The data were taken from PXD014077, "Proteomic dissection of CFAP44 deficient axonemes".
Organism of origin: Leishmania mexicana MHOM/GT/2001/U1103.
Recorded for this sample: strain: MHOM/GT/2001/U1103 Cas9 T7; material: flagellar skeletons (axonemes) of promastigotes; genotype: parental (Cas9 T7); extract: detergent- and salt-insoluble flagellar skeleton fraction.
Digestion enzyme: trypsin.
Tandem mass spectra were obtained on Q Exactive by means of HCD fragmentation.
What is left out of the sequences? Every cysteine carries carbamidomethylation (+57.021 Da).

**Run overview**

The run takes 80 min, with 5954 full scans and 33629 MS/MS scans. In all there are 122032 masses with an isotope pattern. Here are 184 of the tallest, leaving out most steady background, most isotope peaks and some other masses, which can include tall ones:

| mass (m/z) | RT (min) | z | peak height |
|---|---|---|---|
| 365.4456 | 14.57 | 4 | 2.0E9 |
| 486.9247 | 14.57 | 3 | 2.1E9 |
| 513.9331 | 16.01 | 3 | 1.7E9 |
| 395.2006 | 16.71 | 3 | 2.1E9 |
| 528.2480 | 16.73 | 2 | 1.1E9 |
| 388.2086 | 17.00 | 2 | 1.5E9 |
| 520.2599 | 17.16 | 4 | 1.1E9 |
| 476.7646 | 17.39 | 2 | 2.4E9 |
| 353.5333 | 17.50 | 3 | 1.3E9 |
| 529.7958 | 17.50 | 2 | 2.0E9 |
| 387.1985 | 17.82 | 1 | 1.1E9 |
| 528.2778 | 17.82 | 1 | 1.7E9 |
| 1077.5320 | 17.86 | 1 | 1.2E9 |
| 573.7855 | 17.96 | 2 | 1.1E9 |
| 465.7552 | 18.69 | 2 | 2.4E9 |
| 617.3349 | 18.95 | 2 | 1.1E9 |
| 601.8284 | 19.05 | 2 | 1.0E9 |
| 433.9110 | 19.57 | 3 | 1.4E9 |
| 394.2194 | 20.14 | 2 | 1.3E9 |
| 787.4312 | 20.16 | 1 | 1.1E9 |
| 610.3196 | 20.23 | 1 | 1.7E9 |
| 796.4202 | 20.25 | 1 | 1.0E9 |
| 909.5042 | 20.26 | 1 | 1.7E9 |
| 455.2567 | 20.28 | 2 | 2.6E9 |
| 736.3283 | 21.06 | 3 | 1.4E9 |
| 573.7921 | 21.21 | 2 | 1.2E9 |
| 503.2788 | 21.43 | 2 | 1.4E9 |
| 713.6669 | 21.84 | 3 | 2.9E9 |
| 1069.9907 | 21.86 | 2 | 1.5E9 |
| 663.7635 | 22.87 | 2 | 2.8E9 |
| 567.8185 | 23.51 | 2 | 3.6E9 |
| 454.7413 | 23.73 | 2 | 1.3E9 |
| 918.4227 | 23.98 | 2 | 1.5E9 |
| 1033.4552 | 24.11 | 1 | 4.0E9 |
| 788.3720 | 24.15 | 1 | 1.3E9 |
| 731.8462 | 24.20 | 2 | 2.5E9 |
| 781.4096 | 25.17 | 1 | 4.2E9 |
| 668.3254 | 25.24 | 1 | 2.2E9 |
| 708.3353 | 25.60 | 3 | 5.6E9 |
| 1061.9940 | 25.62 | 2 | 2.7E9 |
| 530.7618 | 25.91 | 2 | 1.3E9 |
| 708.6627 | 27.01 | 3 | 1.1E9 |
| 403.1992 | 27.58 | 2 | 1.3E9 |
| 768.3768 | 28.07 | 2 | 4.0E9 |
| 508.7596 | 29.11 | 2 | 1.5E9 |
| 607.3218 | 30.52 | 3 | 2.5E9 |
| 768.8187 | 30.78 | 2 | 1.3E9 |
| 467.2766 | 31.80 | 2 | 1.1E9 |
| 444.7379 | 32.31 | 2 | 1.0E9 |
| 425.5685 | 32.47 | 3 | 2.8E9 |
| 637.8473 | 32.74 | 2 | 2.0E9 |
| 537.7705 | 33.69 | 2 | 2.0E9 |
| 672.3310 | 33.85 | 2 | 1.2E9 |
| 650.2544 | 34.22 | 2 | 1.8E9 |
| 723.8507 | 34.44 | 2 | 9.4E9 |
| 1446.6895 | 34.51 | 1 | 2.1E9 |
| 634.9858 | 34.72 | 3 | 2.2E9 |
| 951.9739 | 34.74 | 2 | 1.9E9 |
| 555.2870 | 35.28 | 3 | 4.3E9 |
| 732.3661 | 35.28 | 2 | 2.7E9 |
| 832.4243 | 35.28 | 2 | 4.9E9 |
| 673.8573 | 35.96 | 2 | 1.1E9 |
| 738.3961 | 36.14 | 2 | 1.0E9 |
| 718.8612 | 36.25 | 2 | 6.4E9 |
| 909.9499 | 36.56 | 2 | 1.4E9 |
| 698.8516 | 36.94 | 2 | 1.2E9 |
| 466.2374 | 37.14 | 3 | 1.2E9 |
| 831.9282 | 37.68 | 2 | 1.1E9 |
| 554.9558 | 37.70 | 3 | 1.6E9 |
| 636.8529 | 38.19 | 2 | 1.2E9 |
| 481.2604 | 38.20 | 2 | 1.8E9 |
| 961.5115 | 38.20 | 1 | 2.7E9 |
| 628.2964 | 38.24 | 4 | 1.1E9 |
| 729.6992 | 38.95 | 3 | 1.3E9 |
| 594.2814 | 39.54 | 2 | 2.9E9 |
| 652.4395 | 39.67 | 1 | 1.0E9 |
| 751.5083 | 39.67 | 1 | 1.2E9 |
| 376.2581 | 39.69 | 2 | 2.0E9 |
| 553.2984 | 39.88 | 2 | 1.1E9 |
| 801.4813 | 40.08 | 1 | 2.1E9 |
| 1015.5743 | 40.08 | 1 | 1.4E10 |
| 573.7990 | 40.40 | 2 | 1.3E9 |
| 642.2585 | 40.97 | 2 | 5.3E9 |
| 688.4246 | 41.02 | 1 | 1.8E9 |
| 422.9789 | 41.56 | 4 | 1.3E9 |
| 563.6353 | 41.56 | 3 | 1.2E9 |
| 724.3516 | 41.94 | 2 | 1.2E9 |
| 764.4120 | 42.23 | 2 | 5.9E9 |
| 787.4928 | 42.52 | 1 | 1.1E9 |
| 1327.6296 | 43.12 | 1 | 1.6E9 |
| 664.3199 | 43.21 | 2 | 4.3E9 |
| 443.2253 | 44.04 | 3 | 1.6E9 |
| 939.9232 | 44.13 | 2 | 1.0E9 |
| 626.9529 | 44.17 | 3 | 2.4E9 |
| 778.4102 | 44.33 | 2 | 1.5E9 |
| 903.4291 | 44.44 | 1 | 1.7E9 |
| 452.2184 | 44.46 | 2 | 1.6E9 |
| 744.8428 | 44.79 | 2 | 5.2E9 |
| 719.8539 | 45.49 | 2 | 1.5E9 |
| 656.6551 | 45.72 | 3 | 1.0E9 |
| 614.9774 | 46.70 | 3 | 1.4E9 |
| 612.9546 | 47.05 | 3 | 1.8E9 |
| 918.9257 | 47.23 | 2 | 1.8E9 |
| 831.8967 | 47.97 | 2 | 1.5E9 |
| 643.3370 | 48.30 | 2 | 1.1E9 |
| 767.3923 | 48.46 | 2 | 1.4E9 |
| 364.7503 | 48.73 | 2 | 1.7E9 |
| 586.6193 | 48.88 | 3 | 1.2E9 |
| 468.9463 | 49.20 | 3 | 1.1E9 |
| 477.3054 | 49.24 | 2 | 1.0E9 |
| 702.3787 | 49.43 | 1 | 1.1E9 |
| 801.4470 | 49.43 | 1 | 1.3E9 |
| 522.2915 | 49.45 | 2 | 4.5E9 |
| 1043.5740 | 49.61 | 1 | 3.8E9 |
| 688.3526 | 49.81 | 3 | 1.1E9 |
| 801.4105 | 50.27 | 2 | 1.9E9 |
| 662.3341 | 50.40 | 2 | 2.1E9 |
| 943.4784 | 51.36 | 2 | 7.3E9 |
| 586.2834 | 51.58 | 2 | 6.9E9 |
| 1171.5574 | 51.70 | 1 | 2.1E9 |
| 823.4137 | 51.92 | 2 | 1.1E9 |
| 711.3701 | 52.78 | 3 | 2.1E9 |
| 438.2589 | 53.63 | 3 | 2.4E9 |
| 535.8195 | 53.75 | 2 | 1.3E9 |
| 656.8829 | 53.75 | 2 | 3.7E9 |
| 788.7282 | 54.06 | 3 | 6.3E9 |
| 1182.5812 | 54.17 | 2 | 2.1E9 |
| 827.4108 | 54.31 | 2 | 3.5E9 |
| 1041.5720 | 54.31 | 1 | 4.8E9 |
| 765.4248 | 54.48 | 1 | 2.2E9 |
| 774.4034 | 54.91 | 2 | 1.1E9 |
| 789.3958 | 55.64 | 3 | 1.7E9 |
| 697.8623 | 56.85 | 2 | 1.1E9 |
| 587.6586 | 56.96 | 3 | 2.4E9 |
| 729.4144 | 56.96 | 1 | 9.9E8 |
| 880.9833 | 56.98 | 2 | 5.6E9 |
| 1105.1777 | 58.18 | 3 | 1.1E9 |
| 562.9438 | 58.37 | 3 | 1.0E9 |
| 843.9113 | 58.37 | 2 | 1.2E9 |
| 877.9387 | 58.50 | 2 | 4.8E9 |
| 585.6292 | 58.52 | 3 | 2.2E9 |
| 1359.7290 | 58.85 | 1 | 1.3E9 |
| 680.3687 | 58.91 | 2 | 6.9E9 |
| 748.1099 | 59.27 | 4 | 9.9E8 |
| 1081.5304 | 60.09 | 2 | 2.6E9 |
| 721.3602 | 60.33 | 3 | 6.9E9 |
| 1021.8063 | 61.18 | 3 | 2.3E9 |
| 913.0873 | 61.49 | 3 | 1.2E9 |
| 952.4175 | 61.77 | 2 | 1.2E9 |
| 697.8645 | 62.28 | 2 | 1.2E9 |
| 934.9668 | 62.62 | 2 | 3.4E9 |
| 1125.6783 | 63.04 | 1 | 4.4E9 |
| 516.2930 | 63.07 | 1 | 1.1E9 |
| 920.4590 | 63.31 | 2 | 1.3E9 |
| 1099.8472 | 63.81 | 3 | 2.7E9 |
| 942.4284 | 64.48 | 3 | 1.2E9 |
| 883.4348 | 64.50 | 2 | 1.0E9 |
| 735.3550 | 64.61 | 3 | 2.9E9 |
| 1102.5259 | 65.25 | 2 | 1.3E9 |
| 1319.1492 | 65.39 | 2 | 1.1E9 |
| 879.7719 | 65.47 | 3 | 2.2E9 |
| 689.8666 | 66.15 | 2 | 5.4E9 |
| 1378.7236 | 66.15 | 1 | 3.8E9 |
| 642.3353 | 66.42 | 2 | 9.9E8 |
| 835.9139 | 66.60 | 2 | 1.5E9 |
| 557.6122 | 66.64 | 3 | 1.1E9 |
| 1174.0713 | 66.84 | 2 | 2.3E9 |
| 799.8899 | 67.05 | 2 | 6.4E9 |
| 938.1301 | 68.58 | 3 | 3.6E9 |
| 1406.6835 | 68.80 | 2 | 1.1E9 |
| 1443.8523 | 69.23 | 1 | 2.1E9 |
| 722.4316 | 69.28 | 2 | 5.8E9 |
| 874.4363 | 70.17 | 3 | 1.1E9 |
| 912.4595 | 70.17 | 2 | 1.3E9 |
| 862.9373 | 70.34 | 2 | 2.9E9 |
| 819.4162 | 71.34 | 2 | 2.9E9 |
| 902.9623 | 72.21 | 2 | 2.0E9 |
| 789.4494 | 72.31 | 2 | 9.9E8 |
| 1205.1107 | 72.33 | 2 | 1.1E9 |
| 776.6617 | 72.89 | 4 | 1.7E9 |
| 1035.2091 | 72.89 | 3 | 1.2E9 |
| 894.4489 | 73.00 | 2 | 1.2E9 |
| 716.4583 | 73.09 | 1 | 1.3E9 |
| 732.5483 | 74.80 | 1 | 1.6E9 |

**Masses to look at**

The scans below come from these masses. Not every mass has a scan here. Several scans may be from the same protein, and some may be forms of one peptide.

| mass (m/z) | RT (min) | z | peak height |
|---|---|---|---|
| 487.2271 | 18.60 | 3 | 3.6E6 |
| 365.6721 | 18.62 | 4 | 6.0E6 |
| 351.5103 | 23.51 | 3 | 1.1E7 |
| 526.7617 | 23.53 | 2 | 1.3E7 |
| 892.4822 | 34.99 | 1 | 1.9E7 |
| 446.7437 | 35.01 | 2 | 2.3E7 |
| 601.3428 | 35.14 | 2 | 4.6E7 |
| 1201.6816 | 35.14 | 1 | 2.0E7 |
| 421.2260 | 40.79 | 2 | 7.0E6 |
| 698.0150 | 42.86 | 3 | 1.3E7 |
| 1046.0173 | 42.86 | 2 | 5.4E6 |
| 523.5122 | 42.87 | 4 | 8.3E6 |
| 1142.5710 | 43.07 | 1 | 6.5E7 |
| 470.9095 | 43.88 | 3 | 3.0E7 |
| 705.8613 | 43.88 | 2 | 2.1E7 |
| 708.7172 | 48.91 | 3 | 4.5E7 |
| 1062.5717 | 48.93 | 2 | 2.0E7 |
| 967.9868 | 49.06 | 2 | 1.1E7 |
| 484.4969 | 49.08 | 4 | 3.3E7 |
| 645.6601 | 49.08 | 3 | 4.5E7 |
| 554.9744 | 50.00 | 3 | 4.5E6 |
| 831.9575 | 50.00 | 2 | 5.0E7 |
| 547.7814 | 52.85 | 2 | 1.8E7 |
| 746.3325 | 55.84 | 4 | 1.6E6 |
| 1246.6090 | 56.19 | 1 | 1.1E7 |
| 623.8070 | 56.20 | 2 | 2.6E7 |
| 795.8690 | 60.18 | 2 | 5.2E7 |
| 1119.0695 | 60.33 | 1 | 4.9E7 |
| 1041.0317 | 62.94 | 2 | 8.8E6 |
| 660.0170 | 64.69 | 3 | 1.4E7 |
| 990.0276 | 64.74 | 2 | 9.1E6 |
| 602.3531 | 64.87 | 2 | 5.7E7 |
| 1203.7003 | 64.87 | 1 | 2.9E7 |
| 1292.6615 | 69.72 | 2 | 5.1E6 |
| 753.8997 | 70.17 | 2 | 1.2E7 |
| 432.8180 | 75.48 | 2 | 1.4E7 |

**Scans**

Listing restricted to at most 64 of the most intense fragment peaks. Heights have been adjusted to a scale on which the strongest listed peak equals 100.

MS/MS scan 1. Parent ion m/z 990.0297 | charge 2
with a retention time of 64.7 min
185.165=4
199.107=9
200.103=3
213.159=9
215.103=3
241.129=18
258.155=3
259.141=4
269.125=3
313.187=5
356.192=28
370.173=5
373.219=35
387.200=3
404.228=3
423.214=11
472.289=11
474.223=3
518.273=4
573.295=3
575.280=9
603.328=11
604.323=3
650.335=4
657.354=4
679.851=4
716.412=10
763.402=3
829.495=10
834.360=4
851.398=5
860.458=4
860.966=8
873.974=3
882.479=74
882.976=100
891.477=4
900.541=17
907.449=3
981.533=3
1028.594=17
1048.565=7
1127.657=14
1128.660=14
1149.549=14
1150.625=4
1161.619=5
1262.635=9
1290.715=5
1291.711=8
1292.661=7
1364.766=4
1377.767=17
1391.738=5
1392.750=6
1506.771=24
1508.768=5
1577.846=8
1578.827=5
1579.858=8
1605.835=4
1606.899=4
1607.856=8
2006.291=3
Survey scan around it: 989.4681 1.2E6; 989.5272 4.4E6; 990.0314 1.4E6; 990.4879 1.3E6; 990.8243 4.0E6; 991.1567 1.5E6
Top candidate: VDTRESYVQALLMVPTR as its M+1 isotope (near certain)
Peak annotations:
373.219 → y3
472.289 → y4
603.328 → y5
716.412 → y6
829.495 → y7
900.541 → y8
1028.594 → y9
1127.657 → y10
1290.715 → y11
1377.767 → y12
882.479 → y15^2+
215.103 → b2
851.398 → b7
1149.549 → b10
575.280 → b10^2+
1262.635 → b11
1506.771 → b13
1605.835 → b14
258.155 → y2-H2O
259.141 → y2-NH3
356.192 → y3-NH3
873.974 → y15-NH3^2+
834.360 → b7-NH3
679.851 → b12-NH3^2+
199.107 → internal-PT
200.103 → internal-QA
313.187 → internal-QAL
387.200 → internal-TRE
882.976 → y15^2+ M+1
1128.660 → y10 M+1
1291.711 → y11 M+1

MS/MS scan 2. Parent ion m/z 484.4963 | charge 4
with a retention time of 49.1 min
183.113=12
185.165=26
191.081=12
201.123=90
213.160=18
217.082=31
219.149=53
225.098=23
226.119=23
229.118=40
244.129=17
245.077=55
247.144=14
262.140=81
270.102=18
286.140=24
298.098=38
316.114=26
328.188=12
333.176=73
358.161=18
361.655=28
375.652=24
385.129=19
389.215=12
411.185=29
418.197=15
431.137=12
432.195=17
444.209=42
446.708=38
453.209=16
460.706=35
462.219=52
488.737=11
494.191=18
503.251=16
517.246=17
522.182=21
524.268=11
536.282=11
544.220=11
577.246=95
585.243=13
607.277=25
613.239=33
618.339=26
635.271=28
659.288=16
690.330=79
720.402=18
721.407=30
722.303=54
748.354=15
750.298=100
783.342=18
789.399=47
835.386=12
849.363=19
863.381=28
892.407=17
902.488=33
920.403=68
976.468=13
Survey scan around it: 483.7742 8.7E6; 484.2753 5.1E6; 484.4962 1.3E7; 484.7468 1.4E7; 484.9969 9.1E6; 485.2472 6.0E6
Top candidate: AVDLSHCHILVLDEADK (near certain)
Peak annotations:
262.140 → y2
333.176 → y3
462.219 → y4
577.246 → y5
690.330 → y6
789.399 → y7
902.488 → y8
286.140 → b3
783.342 → b7
920.403 → b8
460.706 → b8^2+
517.246 → b9^2+
244.129 → y2-H2O
444.209 → y4-H2O
892.407 → a8
316.114 → internal-DEA
328.188 → internal-VDL
358.161 → internal-LDE
385.129 → internal-SHC
453.209 → internal-DLSH
524.268 → internal-CHIL

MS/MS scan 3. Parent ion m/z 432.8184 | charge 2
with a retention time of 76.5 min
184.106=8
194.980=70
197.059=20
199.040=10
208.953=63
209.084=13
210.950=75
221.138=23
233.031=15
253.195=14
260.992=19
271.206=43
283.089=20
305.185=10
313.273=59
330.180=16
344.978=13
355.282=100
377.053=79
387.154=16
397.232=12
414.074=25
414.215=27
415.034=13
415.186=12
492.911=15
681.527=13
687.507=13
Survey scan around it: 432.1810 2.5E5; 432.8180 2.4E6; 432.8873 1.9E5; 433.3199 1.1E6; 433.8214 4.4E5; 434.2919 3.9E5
Top candidate: no peptide assigned

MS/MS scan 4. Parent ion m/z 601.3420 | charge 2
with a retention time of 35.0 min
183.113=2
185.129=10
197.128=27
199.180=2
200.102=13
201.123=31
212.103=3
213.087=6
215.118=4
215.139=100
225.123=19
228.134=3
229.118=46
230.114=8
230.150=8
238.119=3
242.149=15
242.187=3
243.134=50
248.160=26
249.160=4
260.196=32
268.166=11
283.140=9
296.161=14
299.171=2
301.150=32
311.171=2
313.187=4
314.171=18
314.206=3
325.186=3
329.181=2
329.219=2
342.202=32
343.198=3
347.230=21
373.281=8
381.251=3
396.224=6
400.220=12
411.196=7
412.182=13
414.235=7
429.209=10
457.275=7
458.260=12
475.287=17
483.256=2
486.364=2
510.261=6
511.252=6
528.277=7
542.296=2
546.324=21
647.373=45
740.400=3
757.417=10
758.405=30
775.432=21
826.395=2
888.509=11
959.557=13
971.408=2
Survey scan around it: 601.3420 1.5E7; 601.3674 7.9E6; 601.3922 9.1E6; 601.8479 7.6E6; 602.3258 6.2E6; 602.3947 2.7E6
Top candidate: ELALQTAQVTK (near certain)
Peak annotations:
248.160 → y2
347.230 → y3
475.287 → y4
546.324 → y5
647.373 → y6
775.432 → y7
888.509 → y8
959.557 → y9
243.134 → b2
314.171 → b3
230.150 → y2-H2O
329.219 → y3-H2O
457.275 → y4-H2O
458.260 → y4-NH3
757.417 → y7-H2O
758.405 → y7-NH3
225.123 → b2-H2O
296.161 → b3-H2O
215.139 → a2
183.113 → internal-VT-H2O
185.129 → internal-LA
200.102 → internal-AQ
201.123 → internal-VT
212.103 → internal-QT-H2O
228.134 → internal-QV
230.114 → internal-QT
242.149 → internal-LQ
283.140 → internal-QTA-H2O
299.171 → internal-AQV
301.150 → internal-QTA
311.171 → internal-QVT-H2O
313.187 → internal-ALQ
325.186 → internal-LQT-H2O
329.181 → internal-QVT
343.198 → internal-LQT
400.220 → internal-TAQV
414.235 → internal-ALQT
429.209 → internal-QTAQ

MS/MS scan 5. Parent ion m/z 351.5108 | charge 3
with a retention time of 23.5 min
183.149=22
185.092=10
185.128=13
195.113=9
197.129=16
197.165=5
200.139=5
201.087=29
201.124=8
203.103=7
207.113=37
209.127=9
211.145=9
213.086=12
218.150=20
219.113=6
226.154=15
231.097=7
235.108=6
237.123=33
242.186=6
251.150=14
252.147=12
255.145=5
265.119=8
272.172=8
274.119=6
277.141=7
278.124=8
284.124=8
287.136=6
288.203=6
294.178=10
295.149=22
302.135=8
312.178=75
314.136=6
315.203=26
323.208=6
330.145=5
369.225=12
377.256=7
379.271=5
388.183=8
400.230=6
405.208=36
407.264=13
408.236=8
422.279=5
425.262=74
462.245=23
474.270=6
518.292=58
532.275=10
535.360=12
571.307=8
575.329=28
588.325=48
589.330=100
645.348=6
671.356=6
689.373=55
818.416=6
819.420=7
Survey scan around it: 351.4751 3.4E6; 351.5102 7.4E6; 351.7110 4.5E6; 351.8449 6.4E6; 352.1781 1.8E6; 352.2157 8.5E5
Top candidate: YAETYLHR (near certain)
Peak annotations:
312.178 → y2
425.262 → y3
588.325 → y4
689.373 → y5
818.416 → y6
235.108 → b2
295.149 → y2-NH3
408.236 → y3-NH3
671.356 → y5-H2O
207.113 → a2
284.124 → internal-AET-H2O
302.135 → internal-AET
Probable second peptide in the scan: KPPVIKPINTPAK/4 at m/z 351.48, with y2 218.150, b2 226.154, y3 315.203, b3 323.208, b4 422.279, b5 535.360

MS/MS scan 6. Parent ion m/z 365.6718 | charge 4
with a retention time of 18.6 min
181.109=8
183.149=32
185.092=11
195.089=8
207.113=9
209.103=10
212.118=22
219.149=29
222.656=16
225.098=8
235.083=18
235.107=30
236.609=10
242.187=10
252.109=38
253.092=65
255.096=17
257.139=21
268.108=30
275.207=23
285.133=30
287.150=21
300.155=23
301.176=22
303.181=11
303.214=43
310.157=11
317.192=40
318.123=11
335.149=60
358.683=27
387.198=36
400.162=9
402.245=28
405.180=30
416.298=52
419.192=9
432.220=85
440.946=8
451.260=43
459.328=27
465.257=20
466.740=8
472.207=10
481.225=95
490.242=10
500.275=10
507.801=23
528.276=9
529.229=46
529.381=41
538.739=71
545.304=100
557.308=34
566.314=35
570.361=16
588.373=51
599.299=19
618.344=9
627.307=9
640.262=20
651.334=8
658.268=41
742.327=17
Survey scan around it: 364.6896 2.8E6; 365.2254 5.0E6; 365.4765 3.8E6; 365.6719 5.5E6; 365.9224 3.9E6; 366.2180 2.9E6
Top candidate: VFHDFREGHCR (near certain)
Peak annotations:
335.149 → y2
472.207 → y3
236.609 → y3^2+
529.229 → y4
658.268 → y5
481.225 → y7^2+
538.739 → y8^2+
405.180 → y9^3+
318.123 → y2-NH3
640.262 → y5-H2O
219.149 → a2
400.162 → internal-FHD
490.242 → internal-FREG

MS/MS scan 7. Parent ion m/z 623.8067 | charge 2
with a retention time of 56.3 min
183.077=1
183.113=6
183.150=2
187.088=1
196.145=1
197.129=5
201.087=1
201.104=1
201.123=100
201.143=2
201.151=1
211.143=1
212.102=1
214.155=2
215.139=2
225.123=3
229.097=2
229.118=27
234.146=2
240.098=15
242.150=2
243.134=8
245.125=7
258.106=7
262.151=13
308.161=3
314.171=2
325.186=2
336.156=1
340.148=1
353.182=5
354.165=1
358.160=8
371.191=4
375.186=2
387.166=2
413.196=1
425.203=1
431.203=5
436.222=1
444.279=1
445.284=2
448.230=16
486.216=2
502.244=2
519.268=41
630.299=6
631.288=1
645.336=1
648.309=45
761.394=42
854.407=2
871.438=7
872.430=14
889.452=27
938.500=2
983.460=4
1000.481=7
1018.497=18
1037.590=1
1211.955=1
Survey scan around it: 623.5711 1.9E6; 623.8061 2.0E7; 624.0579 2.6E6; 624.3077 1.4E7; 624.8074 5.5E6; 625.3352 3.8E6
Top candidate: DLEQLEAWSR (near certain)
Peak annotations:
262.151 → y2
448.230 → y3
519.268 → y4
648.309 → y5
761.394 → y6
889.452 → y7
1018.497 → y8
229.118 → b2
358.160 → b3
486.216 → b4
245.125 → y2-NH3
431.203 → y3-NH3
502.244 → y4-NH3
630.299 → y5-H2O
631.288 → y5-NH3
871.438 → y7-H2O
872.430 → y7-NH3
436.222 → y7-H2O^2+
1000.481 → y8-H2O
340.148 → b3-H2O
201.123 → a2
183.077 → internal-EA-H2O
201.087 → internal-EA
214.155 → internal-QL-CO
215.139 → internal-LE-CO
225.123 → internal-LE-H2O
240.098 → internal-EQ-H2O
242.150 → internal-QL
243.134 → internal-LE
258.106 → internal-EQ
314.171 → internal-LEA
353.182 → internal-LEQ-H2O
371.191 → internal-LEQ
387.166 → internal-EAW

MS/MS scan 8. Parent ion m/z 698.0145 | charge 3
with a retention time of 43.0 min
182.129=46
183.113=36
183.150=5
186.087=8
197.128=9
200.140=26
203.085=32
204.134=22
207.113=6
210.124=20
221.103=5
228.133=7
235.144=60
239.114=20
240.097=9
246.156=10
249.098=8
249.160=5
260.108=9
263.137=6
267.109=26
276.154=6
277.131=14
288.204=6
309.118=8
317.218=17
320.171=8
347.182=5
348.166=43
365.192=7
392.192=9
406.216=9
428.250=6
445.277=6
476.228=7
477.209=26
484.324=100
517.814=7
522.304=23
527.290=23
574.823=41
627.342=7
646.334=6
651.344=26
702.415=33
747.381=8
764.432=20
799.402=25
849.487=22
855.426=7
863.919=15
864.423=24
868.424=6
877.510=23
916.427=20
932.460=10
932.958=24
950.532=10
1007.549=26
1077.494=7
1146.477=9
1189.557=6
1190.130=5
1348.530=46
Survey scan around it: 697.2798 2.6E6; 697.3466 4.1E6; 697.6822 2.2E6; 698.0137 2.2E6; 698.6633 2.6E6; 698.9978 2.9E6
Top candidate: QVHEYNGDDRIIEIYAR as its M+1 isotope (near certain)
Peak annotations:
246.156 → y2
522.304 → y4
651.344 → y5
764.432 → y6
877.510 → y7
574.823 → y9^2+
799.402 → y13^2+
863.919 → y14^2+
932.460 → y15^2+
228.133 → b2
365.192 → b3
392.192 → y3-NH3
210.124 → b2-H2O
347.182 → b3-H2O
348.166 → b3-NH3
476.228 → b4-H2O
477.209 → b4-NH3
200.140 → a2
864.423 → y14^2+ M+1
932.958 → y15^2+ M+1

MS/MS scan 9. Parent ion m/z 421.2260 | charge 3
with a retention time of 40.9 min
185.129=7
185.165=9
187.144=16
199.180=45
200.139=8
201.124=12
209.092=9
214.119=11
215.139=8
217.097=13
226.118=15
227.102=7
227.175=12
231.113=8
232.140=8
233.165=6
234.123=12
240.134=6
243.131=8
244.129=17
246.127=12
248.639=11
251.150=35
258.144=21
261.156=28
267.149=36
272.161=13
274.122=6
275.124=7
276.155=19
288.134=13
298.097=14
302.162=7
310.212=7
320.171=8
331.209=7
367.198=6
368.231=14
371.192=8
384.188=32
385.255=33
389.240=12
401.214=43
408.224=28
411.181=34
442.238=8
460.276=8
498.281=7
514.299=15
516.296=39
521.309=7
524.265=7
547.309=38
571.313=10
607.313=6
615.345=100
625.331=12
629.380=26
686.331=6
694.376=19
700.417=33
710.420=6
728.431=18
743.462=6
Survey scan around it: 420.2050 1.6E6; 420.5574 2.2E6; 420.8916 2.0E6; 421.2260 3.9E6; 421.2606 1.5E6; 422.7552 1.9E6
Top candidate: IHCLNTLFNK as its M+2 isotope (very likely)
Peak annotations:
261.156 → y2
408.224 → y3
521.309 → y4
251.150 → b2
411.181 → b3
524.265 → b4
244.129 → y2-NH3

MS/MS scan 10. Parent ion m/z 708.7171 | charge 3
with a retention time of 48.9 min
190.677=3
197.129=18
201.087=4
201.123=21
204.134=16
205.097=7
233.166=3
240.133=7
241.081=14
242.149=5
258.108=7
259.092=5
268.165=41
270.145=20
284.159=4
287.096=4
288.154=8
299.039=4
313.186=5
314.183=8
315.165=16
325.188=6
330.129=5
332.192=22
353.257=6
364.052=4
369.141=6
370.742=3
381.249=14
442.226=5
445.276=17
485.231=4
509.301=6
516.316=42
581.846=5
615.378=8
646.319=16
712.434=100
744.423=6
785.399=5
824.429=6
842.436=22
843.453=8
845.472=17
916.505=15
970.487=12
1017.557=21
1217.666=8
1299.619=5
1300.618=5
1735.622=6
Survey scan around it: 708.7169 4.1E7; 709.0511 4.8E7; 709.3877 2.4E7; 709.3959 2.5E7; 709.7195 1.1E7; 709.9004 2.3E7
Top candidate: GFEKPSPVQEEAIPVALQGK (near certain)
Peak annotations:
204.134 → y2
332.192 → y3
445.276 → y4
516.316 → y5
615.378 → y6
712.434 → y7
205.097 → b2
646.319 → b6
842.436 → b8
1299.619 → b12
314.183 → y3-H2O
315.165 → y3-NH3
824.429 → b8-H2O
197.129 → internal-PV
201.087 → internal-EA
241.081 → internal-EE-H2O
242.149 → internal-LQ
258.108 → internal-QE
259.092 → internal-EE
268.165 → internal-PVA
284.159 → internal-SPV
313.186 → internal-KPS
325.188 → internal-PVQ
330.129 → internal-EEA
381.249 → internal-AIPV
442.226 → internal-EKPS
1300.618 → b12 M+1
Probable second peptide in the scan: TVSLTATIDNGVVK/2 at m/z 709.40, with b2 201.123, b3 288.154, y7 744.423, y8 845.472, y9 916.505, y10 1017.557, y12 1217.666

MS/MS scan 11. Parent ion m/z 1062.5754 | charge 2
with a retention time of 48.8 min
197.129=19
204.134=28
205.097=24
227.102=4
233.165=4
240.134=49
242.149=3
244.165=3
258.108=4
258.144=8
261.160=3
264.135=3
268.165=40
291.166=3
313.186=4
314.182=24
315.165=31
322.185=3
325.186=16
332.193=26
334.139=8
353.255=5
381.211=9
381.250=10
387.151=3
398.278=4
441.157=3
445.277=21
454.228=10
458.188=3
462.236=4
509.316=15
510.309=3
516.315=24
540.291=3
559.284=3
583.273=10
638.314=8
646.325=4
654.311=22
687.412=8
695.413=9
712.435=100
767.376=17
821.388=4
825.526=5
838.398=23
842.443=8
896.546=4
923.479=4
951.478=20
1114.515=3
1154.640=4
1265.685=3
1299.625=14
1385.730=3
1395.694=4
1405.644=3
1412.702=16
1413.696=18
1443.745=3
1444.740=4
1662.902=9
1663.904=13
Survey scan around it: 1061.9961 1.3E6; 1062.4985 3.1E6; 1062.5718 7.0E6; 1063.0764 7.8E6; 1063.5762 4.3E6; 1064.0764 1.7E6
The same neutral mass as scan 10, at another charge and at about the same time. Recurring here: scan 10's b6, b8, b12, y2, y3, y4, y5 and y7.
Top candidate: GFEKPSPVQEEAIPVALQGK (near certain)
Peak annotations:
204.134 → y2
332.193 → y3
445.277 → y4
516.315 → y5
712.435 → y7
825.526 → y8
896.546 → y9
1154.640 → y11
1662.902 → y16
205.097 → b2
334.139 → b3
462.236 → b4
559.284 → b5
646.325 → b6
842.443 → b8
1299.625 → b12
1412.702 → b13
314.182 → y3-H2O
315.165 → y3-NH3
695.413 → y7-NH3
1265.685 → y12-NH3
1395.694 → b13-NH3
197.129 → internal-PV
240.134 → internal-EK-H2O
242.149 → internal-LQ
258.108 → internal-QE
258.144 → internal-EK
268.165 → internal-PVA
313.186 → internal-KPS
325.186 → internal-PVQ
381.211 → internal-PSPV
381.250 → internal-AIPV
387.151 → internal-QEE
454.228 → internal-PVQE
458.188 → internal-QEEA
583.273 → internal-PVQEE
638.314 → internal-PSPVQE
654.311 → internal-PVQEEA
1413.696 → b13 M+1
1663.904 → y16 M+1

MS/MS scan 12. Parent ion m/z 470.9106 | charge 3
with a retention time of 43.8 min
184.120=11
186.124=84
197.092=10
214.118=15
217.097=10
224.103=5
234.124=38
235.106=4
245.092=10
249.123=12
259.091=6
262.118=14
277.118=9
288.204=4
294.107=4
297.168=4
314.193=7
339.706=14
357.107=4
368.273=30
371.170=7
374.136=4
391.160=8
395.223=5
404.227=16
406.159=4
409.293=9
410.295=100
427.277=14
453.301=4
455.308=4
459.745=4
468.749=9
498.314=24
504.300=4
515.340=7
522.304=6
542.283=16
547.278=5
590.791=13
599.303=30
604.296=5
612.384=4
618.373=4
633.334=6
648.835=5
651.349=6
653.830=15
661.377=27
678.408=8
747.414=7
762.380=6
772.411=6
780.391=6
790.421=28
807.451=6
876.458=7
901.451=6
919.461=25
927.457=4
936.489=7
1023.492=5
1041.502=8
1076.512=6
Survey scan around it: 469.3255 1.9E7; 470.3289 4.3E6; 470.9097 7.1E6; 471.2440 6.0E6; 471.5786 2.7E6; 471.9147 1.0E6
Top candidate: NVNFEEYALRR (near certain)
Peak annotations:
515.340 → y4
678.408 → y5
339.706 → y5^2+
807.451 → y6
404.227 → y6^2+
936.489 → y7
468.749 → y7^2+
542.283 → y8^2+
599.303 → y9^2+
648.835 → y10^2+
214.118 → b2
314.193 → y2-NH3
427.277 → y3-NH3
498.314 → y4-NH3
661.377 → y5-NH3
790.421 → y6-NH3
395.223 → y6-H2O^2+
919.461 → y7-NH3
459.745 → y7-H2O^2+
590.791 → y9-NH3^2+
197.092 → b2-NH3
186.124 → a2
234.124 → internal-NF-CO
235.106 → internal-YA
249.123 → internal-FE-CO
259.091 → internal-EE
262.118 → internal-NF
277.118 → internal-FE
391.160 → internal-NFE
406.159 → internal-FEE

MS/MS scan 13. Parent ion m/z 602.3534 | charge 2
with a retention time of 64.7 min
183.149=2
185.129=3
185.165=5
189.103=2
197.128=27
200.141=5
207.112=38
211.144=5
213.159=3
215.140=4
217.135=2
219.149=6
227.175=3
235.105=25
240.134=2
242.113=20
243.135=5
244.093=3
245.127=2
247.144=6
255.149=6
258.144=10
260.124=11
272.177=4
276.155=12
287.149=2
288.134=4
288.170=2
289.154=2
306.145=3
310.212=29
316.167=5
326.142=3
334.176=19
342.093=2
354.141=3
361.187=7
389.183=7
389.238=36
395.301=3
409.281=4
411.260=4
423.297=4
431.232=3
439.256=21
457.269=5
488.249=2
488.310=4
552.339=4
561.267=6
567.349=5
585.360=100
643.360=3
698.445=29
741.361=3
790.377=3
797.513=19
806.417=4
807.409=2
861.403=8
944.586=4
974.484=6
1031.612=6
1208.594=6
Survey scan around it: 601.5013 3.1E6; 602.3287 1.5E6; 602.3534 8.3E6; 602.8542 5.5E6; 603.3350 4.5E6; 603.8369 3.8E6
Top candidate: TASFVIPVLEK (near certain)
Peak annotations:
276.155 → y2
389.238 → y3
488.310 → y4
585.360 → y5
698.445 → y6
797.513 → y7
944.586 → y8
1031.612 → y9
260.124 → b3
258.144 → y2-H2O
567.349 → y5-H2O
242.113 → b3-H2O
389.183 → b4-H2O
488.249 → b5-H2O
183.149 → internal-IP-CO
185.165 → internal-VI-CO
197.128 → internal-PV
207.112 → internal-SF-CO
211.144 → internal-IP
213.159 → internal-VI
215.140 → internal-LE-CO
219.149 → internal-FV-CO
235.105 → internal-SF
243.135 → internal-LE
247.144 → internal-FV
288.134 → internal-ASF-H2O
306.145 → internal-ASF
310.212 → internal-VIP
316.167 → internal-SFV-H2O
334.176 → internal-SFV
409.281 → internal-VIPV
423.297 → internal-IPVL
439.256 → internal-PVLE

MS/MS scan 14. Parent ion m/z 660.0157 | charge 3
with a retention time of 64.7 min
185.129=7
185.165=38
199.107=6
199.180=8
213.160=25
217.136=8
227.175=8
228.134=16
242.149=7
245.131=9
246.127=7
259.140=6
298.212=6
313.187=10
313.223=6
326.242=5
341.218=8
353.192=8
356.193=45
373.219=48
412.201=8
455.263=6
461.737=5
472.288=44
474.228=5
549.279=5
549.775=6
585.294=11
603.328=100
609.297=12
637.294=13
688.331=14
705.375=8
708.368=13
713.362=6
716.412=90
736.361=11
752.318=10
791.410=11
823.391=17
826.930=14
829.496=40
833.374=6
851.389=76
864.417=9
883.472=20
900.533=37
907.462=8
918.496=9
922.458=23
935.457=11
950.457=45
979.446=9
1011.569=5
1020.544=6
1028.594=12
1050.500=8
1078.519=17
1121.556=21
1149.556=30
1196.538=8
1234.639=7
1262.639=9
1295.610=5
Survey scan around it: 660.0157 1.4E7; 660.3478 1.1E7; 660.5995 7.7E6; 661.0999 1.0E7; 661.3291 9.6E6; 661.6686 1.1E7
Top candidate: VDTRESYVQALLMVPTR (very likely)
Peak annotations:
373.219 → y3
472.288 → y4
603.328 → y5
716.412 → y6
829.496 → y7
900.533 → y8
1028.594 → y9
688.331 → b6
851.389 → b7
950.457 → b8
1078.519 → b9
1149.556 → b10
1262.639 → b11
259.140 → y2-NH3
356.193 → y3-NH3
455.263 → y4-NH3
228.134 → y4-NH3^2+
1011.569 → y9-NH3
833.374 → b7-H2O
823.391 → a7
922.458 → a8
1121.556 → a10
1234.639 → a11
185.129 → internal-AL
199.107 → internal-PT
199.180 → internal-LL-CO
217.136 → internal-LM-CO
227.175 → internal-LL
245.131 → internal-LM
298.212 → internal-ALL
313.187 → internal-QAL
474.228 → internal-TRES

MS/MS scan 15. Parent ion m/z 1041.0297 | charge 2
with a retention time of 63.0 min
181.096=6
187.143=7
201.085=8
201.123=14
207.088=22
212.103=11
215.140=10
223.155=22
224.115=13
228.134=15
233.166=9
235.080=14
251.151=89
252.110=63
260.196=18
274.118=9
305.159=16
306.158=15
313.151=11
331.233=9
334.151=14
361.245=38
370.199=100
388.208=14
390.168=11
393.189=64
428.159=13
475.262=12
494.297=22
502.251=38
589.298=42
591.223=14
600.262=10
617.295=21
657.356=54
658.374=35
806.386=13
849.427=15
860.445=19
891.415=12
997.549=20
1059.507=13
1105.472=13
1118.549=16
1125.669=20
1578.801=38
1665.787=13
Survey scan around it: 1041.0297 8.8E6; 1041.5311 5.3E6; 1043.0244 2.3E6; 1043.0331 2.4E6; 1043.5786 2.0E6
Top candidate: HLHNPYEINLMDELTLK as its M+1 isotope (near certain)
Peak annotations:
260.196 → y2
361.245 → y3
849.427 → y7
1578.801 → y13
251.151 → b2
388.208 → b3
502.251 → b4
891.415 → b7
1118.549 → b9
370.199 → b3-H2O
223.155 → a2
390.168 → internal-PYE
617.295 → internal-PYEIN

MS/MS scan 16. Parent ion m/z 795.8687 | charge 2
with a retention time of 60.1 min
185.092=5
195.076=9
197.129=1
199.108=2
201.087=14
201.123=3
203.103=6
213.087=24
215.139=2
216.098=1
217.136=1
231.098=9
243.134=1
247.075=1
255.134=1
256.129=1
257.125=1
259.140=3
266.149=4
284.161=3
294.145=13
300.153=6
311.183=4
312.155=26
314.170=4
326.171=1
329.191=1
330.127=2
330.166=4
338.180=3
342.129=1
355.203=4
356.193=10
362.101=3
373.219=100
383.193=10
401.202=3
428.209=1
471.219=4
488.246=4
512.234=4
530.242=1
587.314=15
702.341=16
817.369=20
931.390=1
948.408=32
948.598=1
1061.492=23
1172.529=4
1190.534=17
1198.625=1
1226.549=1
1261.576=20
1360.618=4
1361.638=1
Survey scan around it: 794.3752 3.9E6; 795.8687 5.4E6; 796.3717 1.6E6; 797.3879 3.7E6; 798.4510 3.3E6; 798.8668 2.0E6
Top candidate: ETVAELMDDVDPTR (near certain)
Peak annotations:
373.219 → y3
488.246 → y4
587.314 → y5
702.341 → y6
817.369 → y7
948.408 → y8
1061.492 → y9
1190.534 → y10
1261.576 → y11
231.098 → b2
330.166 → b3
401.202 → b4
530.242 → b5
259.140 → y2-NH3
356.193 → y3-NH3
471.219 → y4-NH3
931.390 → y8-NH3
1172.529 → y10-H2O
213.087 → b2-H2O
312.155 → b3-H2O
383.193 → b4-H2O
512.234 → b5-H2O
203.103 → a2
199.108 → internal-PT
201.087 → internal-AE
201.123 → internal-TV
215.139 → internal-EL-CO
243.134 → internal-EL
247.075 → internal-MD
300.153 → internal-VAE
314.170 → internal-AEL
330.127 → internal-DDV
362.101 → internal-MDD

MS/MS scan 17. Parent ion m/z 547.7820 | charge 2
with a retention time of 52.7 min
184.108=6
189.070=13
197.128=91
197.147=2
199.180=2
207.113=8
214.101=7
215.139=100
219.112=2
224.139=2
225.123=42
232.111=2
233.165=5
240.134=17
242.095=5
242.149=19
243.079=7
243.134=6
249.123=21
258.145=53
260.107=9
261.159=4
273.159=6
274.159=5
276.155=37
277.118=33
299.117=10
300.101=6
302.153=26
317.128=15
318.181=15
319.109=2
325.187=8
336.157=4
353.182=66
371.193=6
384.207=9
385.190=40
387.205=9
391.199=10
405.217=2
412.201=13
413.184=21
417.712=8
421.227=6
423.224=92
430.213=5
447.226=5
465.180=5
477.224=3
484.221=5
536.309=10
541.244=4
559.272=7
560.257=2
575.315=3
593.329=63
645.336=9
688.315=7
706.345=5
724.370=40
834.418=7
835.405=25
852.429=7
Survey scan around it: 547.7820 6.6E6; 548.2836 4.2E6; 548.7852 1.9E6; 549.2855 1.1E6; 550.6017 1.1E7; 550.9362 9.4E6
Top candidate: ELQMGIFEK (near certain)
Peak annotations:
276.155 → y2
423.224 → y3
536.309 → y4
593.329 → y5
724.370 → y6
852.429 → y7
243.134 → b2
371.193 → b3
258.145 → y2-H2O
405.217 → y3-H2O
575.315 → y5-H2O
834.418 → y7-H2O
835.405 → y7-NH3
417.712 → y7-H2O^2+
225.123 → b2-H2O
353.182 → b3-H2O
484.221 → b4-H2O
541.244 → b5-H2O
215.139 → a2
189.070 → internal-MG
232.111 → internal-QM-CO
233.165 → internal-IF-CO
242.149 → internal-LQ
249.123 → internal-FE-CO
260.107 → internal-QM
261.159 → internal-IF
277.118 → internal-FE
302.153 → internal-MGI
317.128 → internal-QMG
318.181 → internal-GIF
430.213 → internal-LQMG
447.226 → internal-GIFE

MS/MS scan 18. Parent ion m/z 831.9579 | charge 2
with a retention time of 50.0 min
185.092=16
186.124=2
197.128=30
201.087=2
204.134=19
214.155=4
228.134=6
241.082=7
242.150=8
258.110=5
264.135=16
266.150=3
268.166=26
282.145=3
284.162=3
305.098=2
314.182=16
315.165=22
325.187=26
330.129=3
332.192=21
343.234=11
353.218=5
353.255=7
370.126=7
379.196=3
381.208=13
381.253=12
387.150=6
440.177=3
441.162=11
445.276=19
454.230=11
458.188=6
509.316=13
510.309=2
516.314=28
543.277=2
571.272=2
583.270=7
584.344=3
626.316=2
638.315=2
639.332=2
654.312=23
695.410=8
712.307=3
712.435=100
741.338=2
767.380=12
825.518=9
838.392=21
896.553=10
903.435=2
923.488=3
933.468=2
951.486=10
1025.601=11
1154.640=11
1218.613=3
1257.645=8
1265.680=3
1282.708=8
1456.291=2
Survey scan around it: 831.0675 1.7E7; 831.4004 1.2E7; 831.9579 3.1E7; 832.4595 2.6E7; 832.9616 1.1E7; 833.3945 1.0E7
Compared with scan 10, this peptide measures about 461.23 Da lighter. Shared peaks include scan 10's y2, y3, y4, y5 and y7. Moved by the same mass: scan 10's b6 to 185.092 (b2 here), b8 to 381.208 (b4 here), b12 to 838.392 (b8 here).
Top candidate: PSPVQEEAIPVALQGK (near certain)
Peak annotations:
204.134 → y2
332.192 → y3
445.276 → y4
516.314 → y5
712.435 → y7
825.518 → y8
896.553 → y9
1025.601 → y10
1154.640 → y11
1282.708 → y12
185.092 → b2
282.145 → b3
381.208 → b4
638.315 → b6
838.392 → b8
951.486 → b9
186.124 → y2-H2O
314.182 → y3-H2O
315.165 → y3-NH3
695.410 → y7-NH3
1265.680 → y12-NH3
264.135 → b3-H2O
933.468 → b9-H2O
353.218 → a4
923.488 → a9
197.128 → internal-PV
201.087 → internal-EA
214.155 → internal-LQ-CO
228.134 → internal-VQ
242.150 → internal-LQ
258.110 → internal-QE
266.150 → internal-SPV-H2O
268.166 → internal-PVA
284.162 → internal-SPV
325.187 → internal-PVQ
330.129 → internal-EEA
387.150 → internal-QEE
454.230 → internal-PVQE
458.188 → internal-QEEA
583.270 → internal-PVQEE
654.312 → internal-PVQEEA

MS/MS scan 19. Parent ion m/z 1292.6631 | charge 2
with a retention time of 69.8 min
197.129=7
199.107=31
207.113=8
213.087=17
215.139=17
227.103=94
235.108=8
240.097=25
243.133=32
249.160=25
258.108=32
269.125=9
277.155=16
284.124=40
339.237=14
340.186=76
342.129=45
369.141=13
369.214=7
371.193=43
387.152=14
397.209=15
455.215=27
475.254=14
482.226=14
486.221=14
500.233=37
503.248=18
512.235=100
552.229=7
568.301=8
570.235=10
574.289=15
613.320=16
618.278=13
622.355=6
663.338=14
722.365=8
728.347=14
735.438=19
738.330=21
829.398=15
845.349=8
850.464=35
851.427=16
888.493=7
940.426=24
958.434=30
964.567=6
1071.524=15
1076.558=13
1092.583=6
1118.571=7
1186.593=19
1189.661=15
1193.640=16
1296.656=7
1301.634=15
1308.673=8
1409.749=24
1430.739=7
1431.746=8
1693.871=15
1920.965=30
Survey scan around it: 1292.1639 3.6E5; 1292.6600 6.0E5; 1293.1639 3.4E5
Top candidate: IEQELDTEIKPIPADIDPELYAA as its M+1 isotope (near certain)
Peak annotations:
663.338 → y6
243.133 → b2
371.193 → b3
500.233 → b4
613.320 → b5
728.347 → b6
829.398 → b7
958.434 → b8
1071.524 → b9
1296.656 → b11
1409.749 → b12
1920.965 → b17
482.226 → b4-H2O
940.426 → b8-H2O
215.139 → a2
284.124 → internal-PAD
339.237 → internal-IKP
340.186 → internal-PEL
342.129 → internal-DPE
369.141 → internal-EQE-H2O
387.152 → internal-EQE
397.209 → internal-IPAD
455.215 → internal-IDPE
486.221 → internal-QELD
503.248 → internal-PELY
512.235 → internal-PADID
574.289 → internal-PELYA

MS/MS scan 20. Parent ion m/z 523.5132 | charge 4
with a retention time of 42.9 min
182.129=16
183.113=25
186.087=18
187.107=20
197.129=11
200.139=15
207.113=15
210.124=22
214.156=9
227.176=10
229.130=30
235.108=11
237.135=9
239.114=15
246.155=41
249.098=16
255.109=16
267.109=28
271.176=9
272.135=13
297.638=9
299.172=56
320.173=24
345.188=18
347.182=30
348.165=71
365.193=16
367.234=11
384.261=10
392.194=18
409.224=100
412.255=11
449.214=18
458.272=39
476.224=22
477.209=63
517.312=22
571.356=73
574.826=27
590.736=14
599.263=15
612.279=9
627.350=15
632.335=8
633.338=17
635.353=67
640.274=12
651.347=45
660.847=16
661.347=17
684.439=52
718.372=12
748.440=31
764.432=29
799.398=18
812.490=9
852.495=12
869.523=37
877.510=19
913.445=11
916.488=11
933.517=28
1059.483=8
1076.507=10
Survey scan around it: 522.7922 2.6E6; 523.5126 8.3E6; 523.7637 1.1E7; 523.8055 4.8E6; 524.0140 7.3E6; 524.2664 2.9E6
Top candidate: QVHEYNGDDRIIEIYAR (near certain)
Peak annotations:
246.155 → y2
409.224 → y3
651.347 → y5
764.432 → y6
877.510 → y7
517.312 → y8^2+
574.826 → y9^2+
632.335 → y10^2+
660.847 → y11^2+
799.398 → y13^2+
365.193 → b3
229.130 → y2-NH3
392.194 → y3-NH3
633.338 → y5-H2O
210.124 → b2-H2O
347.182 → b3-H2O
348.165 → b3-NH3
476.224 → b4-H2O
477.209 → b4-NH3
640.274 → b5-NH3
200.139 → a2
207.113 → internal-YA-CO
227.176 → internal-II
235.108 → internal-YA
237.135 → internal-VH
239.114 → internal-HE-CO
249.098 → internal-HE-H2O
267.109 → internal-HE
272.135 → internal-DR
661.347 → y11^2+ M+1

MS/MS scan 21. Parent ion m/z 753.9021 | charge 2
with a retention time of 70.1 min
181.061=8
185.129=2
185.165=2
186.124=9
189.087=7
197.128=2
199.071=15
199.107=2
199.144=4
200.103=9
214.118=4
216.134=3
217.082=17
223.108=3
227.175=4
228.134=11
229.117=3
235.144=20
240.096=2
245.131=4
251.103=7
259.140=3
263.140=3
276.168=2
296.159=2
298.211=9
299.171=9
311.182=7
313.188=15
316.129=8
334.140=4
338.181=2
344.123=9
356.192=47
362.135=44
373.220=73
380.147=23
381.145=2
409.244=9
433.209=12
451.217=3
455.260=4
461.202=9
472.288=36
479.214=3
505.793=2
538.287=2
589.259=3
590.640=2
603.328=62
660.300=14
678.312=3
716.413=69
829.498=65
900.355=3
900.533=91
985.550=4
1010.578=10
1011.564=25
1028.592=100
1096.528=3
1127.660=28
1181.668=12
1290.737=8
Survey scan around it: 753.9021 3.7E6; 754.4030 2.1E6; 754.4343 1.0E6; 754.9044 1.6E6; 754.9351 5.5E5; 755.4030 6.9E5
Against scan 14, the neutral mass is about 471.24 Da lighter. Shared peaks include scan 14's y3, y4, y5, y6, y7, y8 and y9. Shifted by that mass: scan 14's b7 to 380.147 (b3 here), b8 to 479.214 (b4 here), b10 to 678.312 (b6 here).
Top candidate: ESYVQALLMVPTR (near certain)
Peak annotations:
276.168 → y2
373.220 → y3
472.288 → y4
603.328 → y5
716.413 → y6
829.498 → y7
900.533 → y8
1028.592 → y9
1127.660 → y10
217.082 → b2
380.147 → b3
479.214 → b4
678.312 → b6
259.140 → y2-NH3
356.192 → y3-NH3
455.260 → y4-NH3
1010.578 → y9-H2O
1011.564 → y9-NH3
505.793 → y9-H2O^2+
199.071 → b2-H2O
362.135 → b3-H2O
461.202 → b4-H2O
589.259 → b5-H2O
660.300 → b6-H2O
189.087 → a2
451.217 → a4
185.129 → internal-AL
197.128 → internal-VP
199.107 → internal-PT
200.103 → internal-QA
223.108 → internal-SY-CO
227.175 → internal-LL
228.134 → internal-VQ
235.144 → internal-YV-CO
245.131 → internal-LM
251.103 → internal-SY
263.140 → internal-YV
298.211 → internal-ALL
299.171 → internal-VQA
313.188 → internal-QAL

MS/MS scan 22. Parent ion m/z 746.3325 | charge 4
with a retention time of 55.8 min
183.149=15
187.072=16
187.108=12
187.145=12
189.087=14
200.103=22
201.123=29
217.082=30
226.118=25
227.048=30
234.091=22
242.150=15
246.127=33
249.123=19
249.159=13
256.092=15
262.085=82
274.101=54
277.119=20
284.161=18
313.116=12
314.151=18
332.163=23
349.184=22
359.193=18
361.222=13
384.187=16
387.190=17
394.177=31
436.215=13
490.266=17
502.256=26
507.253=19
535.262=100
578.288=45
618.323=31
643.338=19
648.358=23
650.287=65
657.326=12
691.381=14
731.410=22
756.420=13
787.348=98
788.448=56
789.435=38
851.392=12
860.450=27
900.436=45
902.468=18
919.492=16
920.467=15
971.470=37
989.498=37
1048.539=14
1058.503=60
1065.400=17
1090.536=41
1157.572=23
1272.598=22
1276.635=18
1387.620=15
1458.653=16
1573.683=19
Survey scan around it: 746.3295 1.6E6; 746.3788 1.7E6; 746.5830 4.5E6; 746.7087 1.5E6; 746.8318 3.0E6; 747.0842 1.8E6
Top candidate: TCLSEGIFEEDKDADDVSALHDWSSR (near certain)
Peak annotations:
349.184 → y3
535.262 → y4
650.287 → y5
787.348 → y6
394.177 → y6^2+
900.436 → y7
971.470 → y8
1058.503 → y9
1157.572 → y10
1272.598 → y11
1387.620 → y12
1458.653 → y13
1573.683 → y14
851.392 → y15^2+
262.085 → b2
234.091 → a2
187.072 → internal-EG
187.108 → internal-VS
189.087 → internal-SE-CO
201.123 → internal-LS
217.082 → internal-SE
249.123 → internal-FE-CO
256.092 → internal-SEG-H2O
274.101 → internal-SEG
277.119 → internal-FE
387.190 → internal-LSEG

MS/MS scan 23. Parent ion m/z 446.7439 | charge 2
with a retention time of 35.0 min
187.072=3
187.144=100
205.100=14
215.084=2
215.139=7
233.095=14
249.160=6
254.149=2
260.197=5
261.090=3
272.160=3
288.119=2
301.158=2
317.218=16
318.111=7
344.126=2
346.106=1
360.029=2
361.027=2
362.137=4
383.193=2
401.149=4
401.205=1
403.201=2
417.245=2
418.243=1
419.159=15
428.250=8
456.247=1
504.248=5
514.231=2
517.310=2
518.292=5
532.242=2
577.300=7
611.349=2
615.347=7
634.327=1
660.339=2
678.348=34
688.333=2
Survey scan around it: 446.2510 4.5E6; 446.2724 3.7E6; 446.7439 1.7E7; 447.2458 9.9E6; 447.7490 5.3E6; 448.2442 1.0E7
Top candidate: TITMEGIK (near certain)
Peak annotations:
260.197 → y2
317.218 → y3
577.300 → y5
678.348 → y6
215.139 → b2
428.250 → y4-H2O
660.339 → y6-H2O
187.144 → a2
187.072 → internal-EG
205.100 → internal-TM-CO
215.084 → internal-TM-H2O
233.095 → internal-TM
261.090 → internal-ME
318.111 → internal-MEG
344.126 → internal-TME-H2O
362.137 → internal-TME
419.159 → internal-TMEG

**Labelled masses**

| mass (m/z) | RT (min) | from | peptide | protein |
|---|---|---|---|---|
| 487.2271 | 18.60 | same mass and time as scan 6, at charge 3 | VFHDFREGHCR | Probable eukaryotic initiation factor 4A (E9B5S5) |
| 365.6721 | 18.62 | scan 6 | VFHDFREGHCR | Probable eukaryotic initiation factor 4A (E9B5S5) |
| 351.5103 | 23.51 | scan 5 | YAETYLHR | Probable eukaryotic initiation factor 4A (E9B5S5) |
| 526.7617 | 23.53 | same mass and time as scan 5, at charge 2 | YAETYLHR | Probable eukaryotic initiation factor 4A (E9B5S5) |
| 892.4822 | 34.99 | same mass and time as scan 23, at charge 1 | TITMEGIK | Cytochrome c oxidase subunit IV (E9ANZ4) |
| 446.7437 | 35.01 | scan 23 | TITMEGIK | Cytochrome c oxidase subunit IV (E9ANZ4) |
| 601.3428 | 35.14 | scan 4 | ELALQTAQVTK | Probable eukaryotic initiation factor 4A (E9B5S5) |
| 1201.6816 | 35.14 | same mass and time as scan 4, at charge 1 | ELALQTAQVTK | Probable eukaryotic initiation factor 4A (E9B5S5) |
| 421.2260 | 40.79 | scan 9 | IHCLNTLFNK as its M+2 isotope | Probable eukaryotic initiation factor 4A (E9B5S5) |
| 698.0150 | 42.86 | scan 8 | QVHEYNGDDRIIEIYAR as its M+1 isotope | Cytochrome c oxidase subunit IV (E9ANZ4) |
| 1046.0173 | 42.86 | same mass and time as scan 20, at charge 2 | QVHEYNGDDRIIEIYAR | Cytochrome c oxidase subunit IV (E9ANZ4) |
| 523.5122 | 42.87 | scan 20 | QVHEYNGDDRIIEIYAR | Cytochrome c oxidase subunit IV (E9ANZ4) |
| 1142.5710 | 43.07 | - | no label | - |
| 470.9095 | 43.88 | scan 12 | NVNFEEYALRR | Probable eukaryotic initiation factor 4A (E9B5S5) |
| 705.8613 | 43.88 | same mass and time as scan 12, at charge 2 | NVNFEEYALRR | Probable eukaryotic initiation factor 4A (E9B5S5) |
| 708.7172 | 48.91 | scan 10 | GFEKPSPVQEEAIPVALQGK | Probable eukaryotic initiation factor 4A (E9B5S5) |
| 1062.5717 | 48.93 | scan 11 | GFEKPSPVQEEAIPVALQGK | Probable eukaryotic initiation factor 4A (E9B5S5) |
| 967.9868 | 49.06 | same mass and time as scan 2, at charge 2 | AVDLSHCHILVLDEADK | Probable eukaryotic initiation factor 4A (E9B5S5) |
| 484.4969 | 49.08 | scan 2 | AVDLSHCHILVLDEADK | Probable eukaryotic initiation factor 4A (E9B5S5) |
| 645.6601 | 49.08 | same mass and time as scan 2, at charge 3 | AVDLSHCHILVLDEADK | Probable eukaryotic initiation factor 4A (E9B5S5) |
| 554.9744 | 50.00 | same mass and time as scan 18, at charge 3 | PSPVQEEAIPVALQGK | Probable eukaryotic initiation factor 4A (E9B5S5) |
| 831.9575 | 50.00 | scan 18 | PSPVQEEAIPVALQGK | Probable eukaryotic initiation factor 4A (E9B5S5) |
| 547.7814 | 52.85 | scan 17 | ELQMGIFEK | Probable eukaryotic initiation factor 4A (E9B5S5) |
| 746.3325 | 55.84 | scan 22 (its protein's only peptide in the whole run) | TCLSEGIFEEDKDADDVSALHDWSSR | Calpain-like cysteine peptidase (E9B2M1) (rests on one peptide) |
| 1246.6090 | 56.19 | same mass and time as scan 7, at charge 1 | DLEQLEAWSR | Cytochrome c oxidase subunit IV (E9ANZ4) |
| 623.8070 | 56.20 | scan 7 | DLEQLEAWSR | Cytochrome c oxidase subunit IV (E9ANZ4) |
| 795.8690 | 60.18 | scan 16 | ETVAELMDDVDPTR | Cytochrome c oxidase subunit IV (E9ANZ4) |
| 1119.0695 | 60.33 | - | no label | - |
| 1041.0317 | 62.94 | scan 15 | HLHNPYEINLMDELTLK as its M+1 isotope | Probable eukaryotic initiation factor 4A (E9B5S5) |
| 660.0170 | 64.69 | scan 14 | VDTRESYVQALLMVPTR | Probable eukaryotic initiation factor 4A (E9B5S5) |
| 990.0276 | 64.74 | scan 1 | VDTRESYVQALLMVPTR as its M+1 isotope | Probable eukaryotic initiation factor 4A (E9B5S5) |
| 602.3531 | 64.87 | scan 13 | TASFVIPVLEK | Probable eukaryotic initiation factor 4A (E9B5S5) |
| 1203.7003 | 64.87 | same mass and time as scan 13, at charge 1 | TASFVIPVLEK | Probable eukaryotic initiation factor 4A (E9B5S5) |
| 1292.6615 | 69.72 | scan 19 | IEQELDTEIKPIPADIDPELYAA as its M+1 isotope | Probable eukaryotic initiation factor 4A (E9B5S5) |
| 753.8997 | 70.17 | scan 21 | ESYVQALLMVPTR | Probable eukaryotic initiation factor 4A (E9B5S5) |
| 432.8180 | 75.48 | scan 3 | no label | - |

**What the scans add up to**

- Scans 1, 2, 4, 5, 6, 9, 10, 11, 12, 13, 14, 15, 17, 18, 19 and 21: 14 peptides of Probable eukaryotic initiation factor 4A (LMXM_34_0370, E9B5S5). These scans cover residues 29-68, 81-119, 168-184, 225-241, 256-265, 310-320, 348-355 and 383-405 of its 405 residues.
- Scans 7, 8, 16, 20 and 23: 4 peptides of Cytochrome c oxidase subunit IV (LMXM_12_0670, E9ANZ4). These scans cover residues 261-282 and 286-312 of its 339 residues.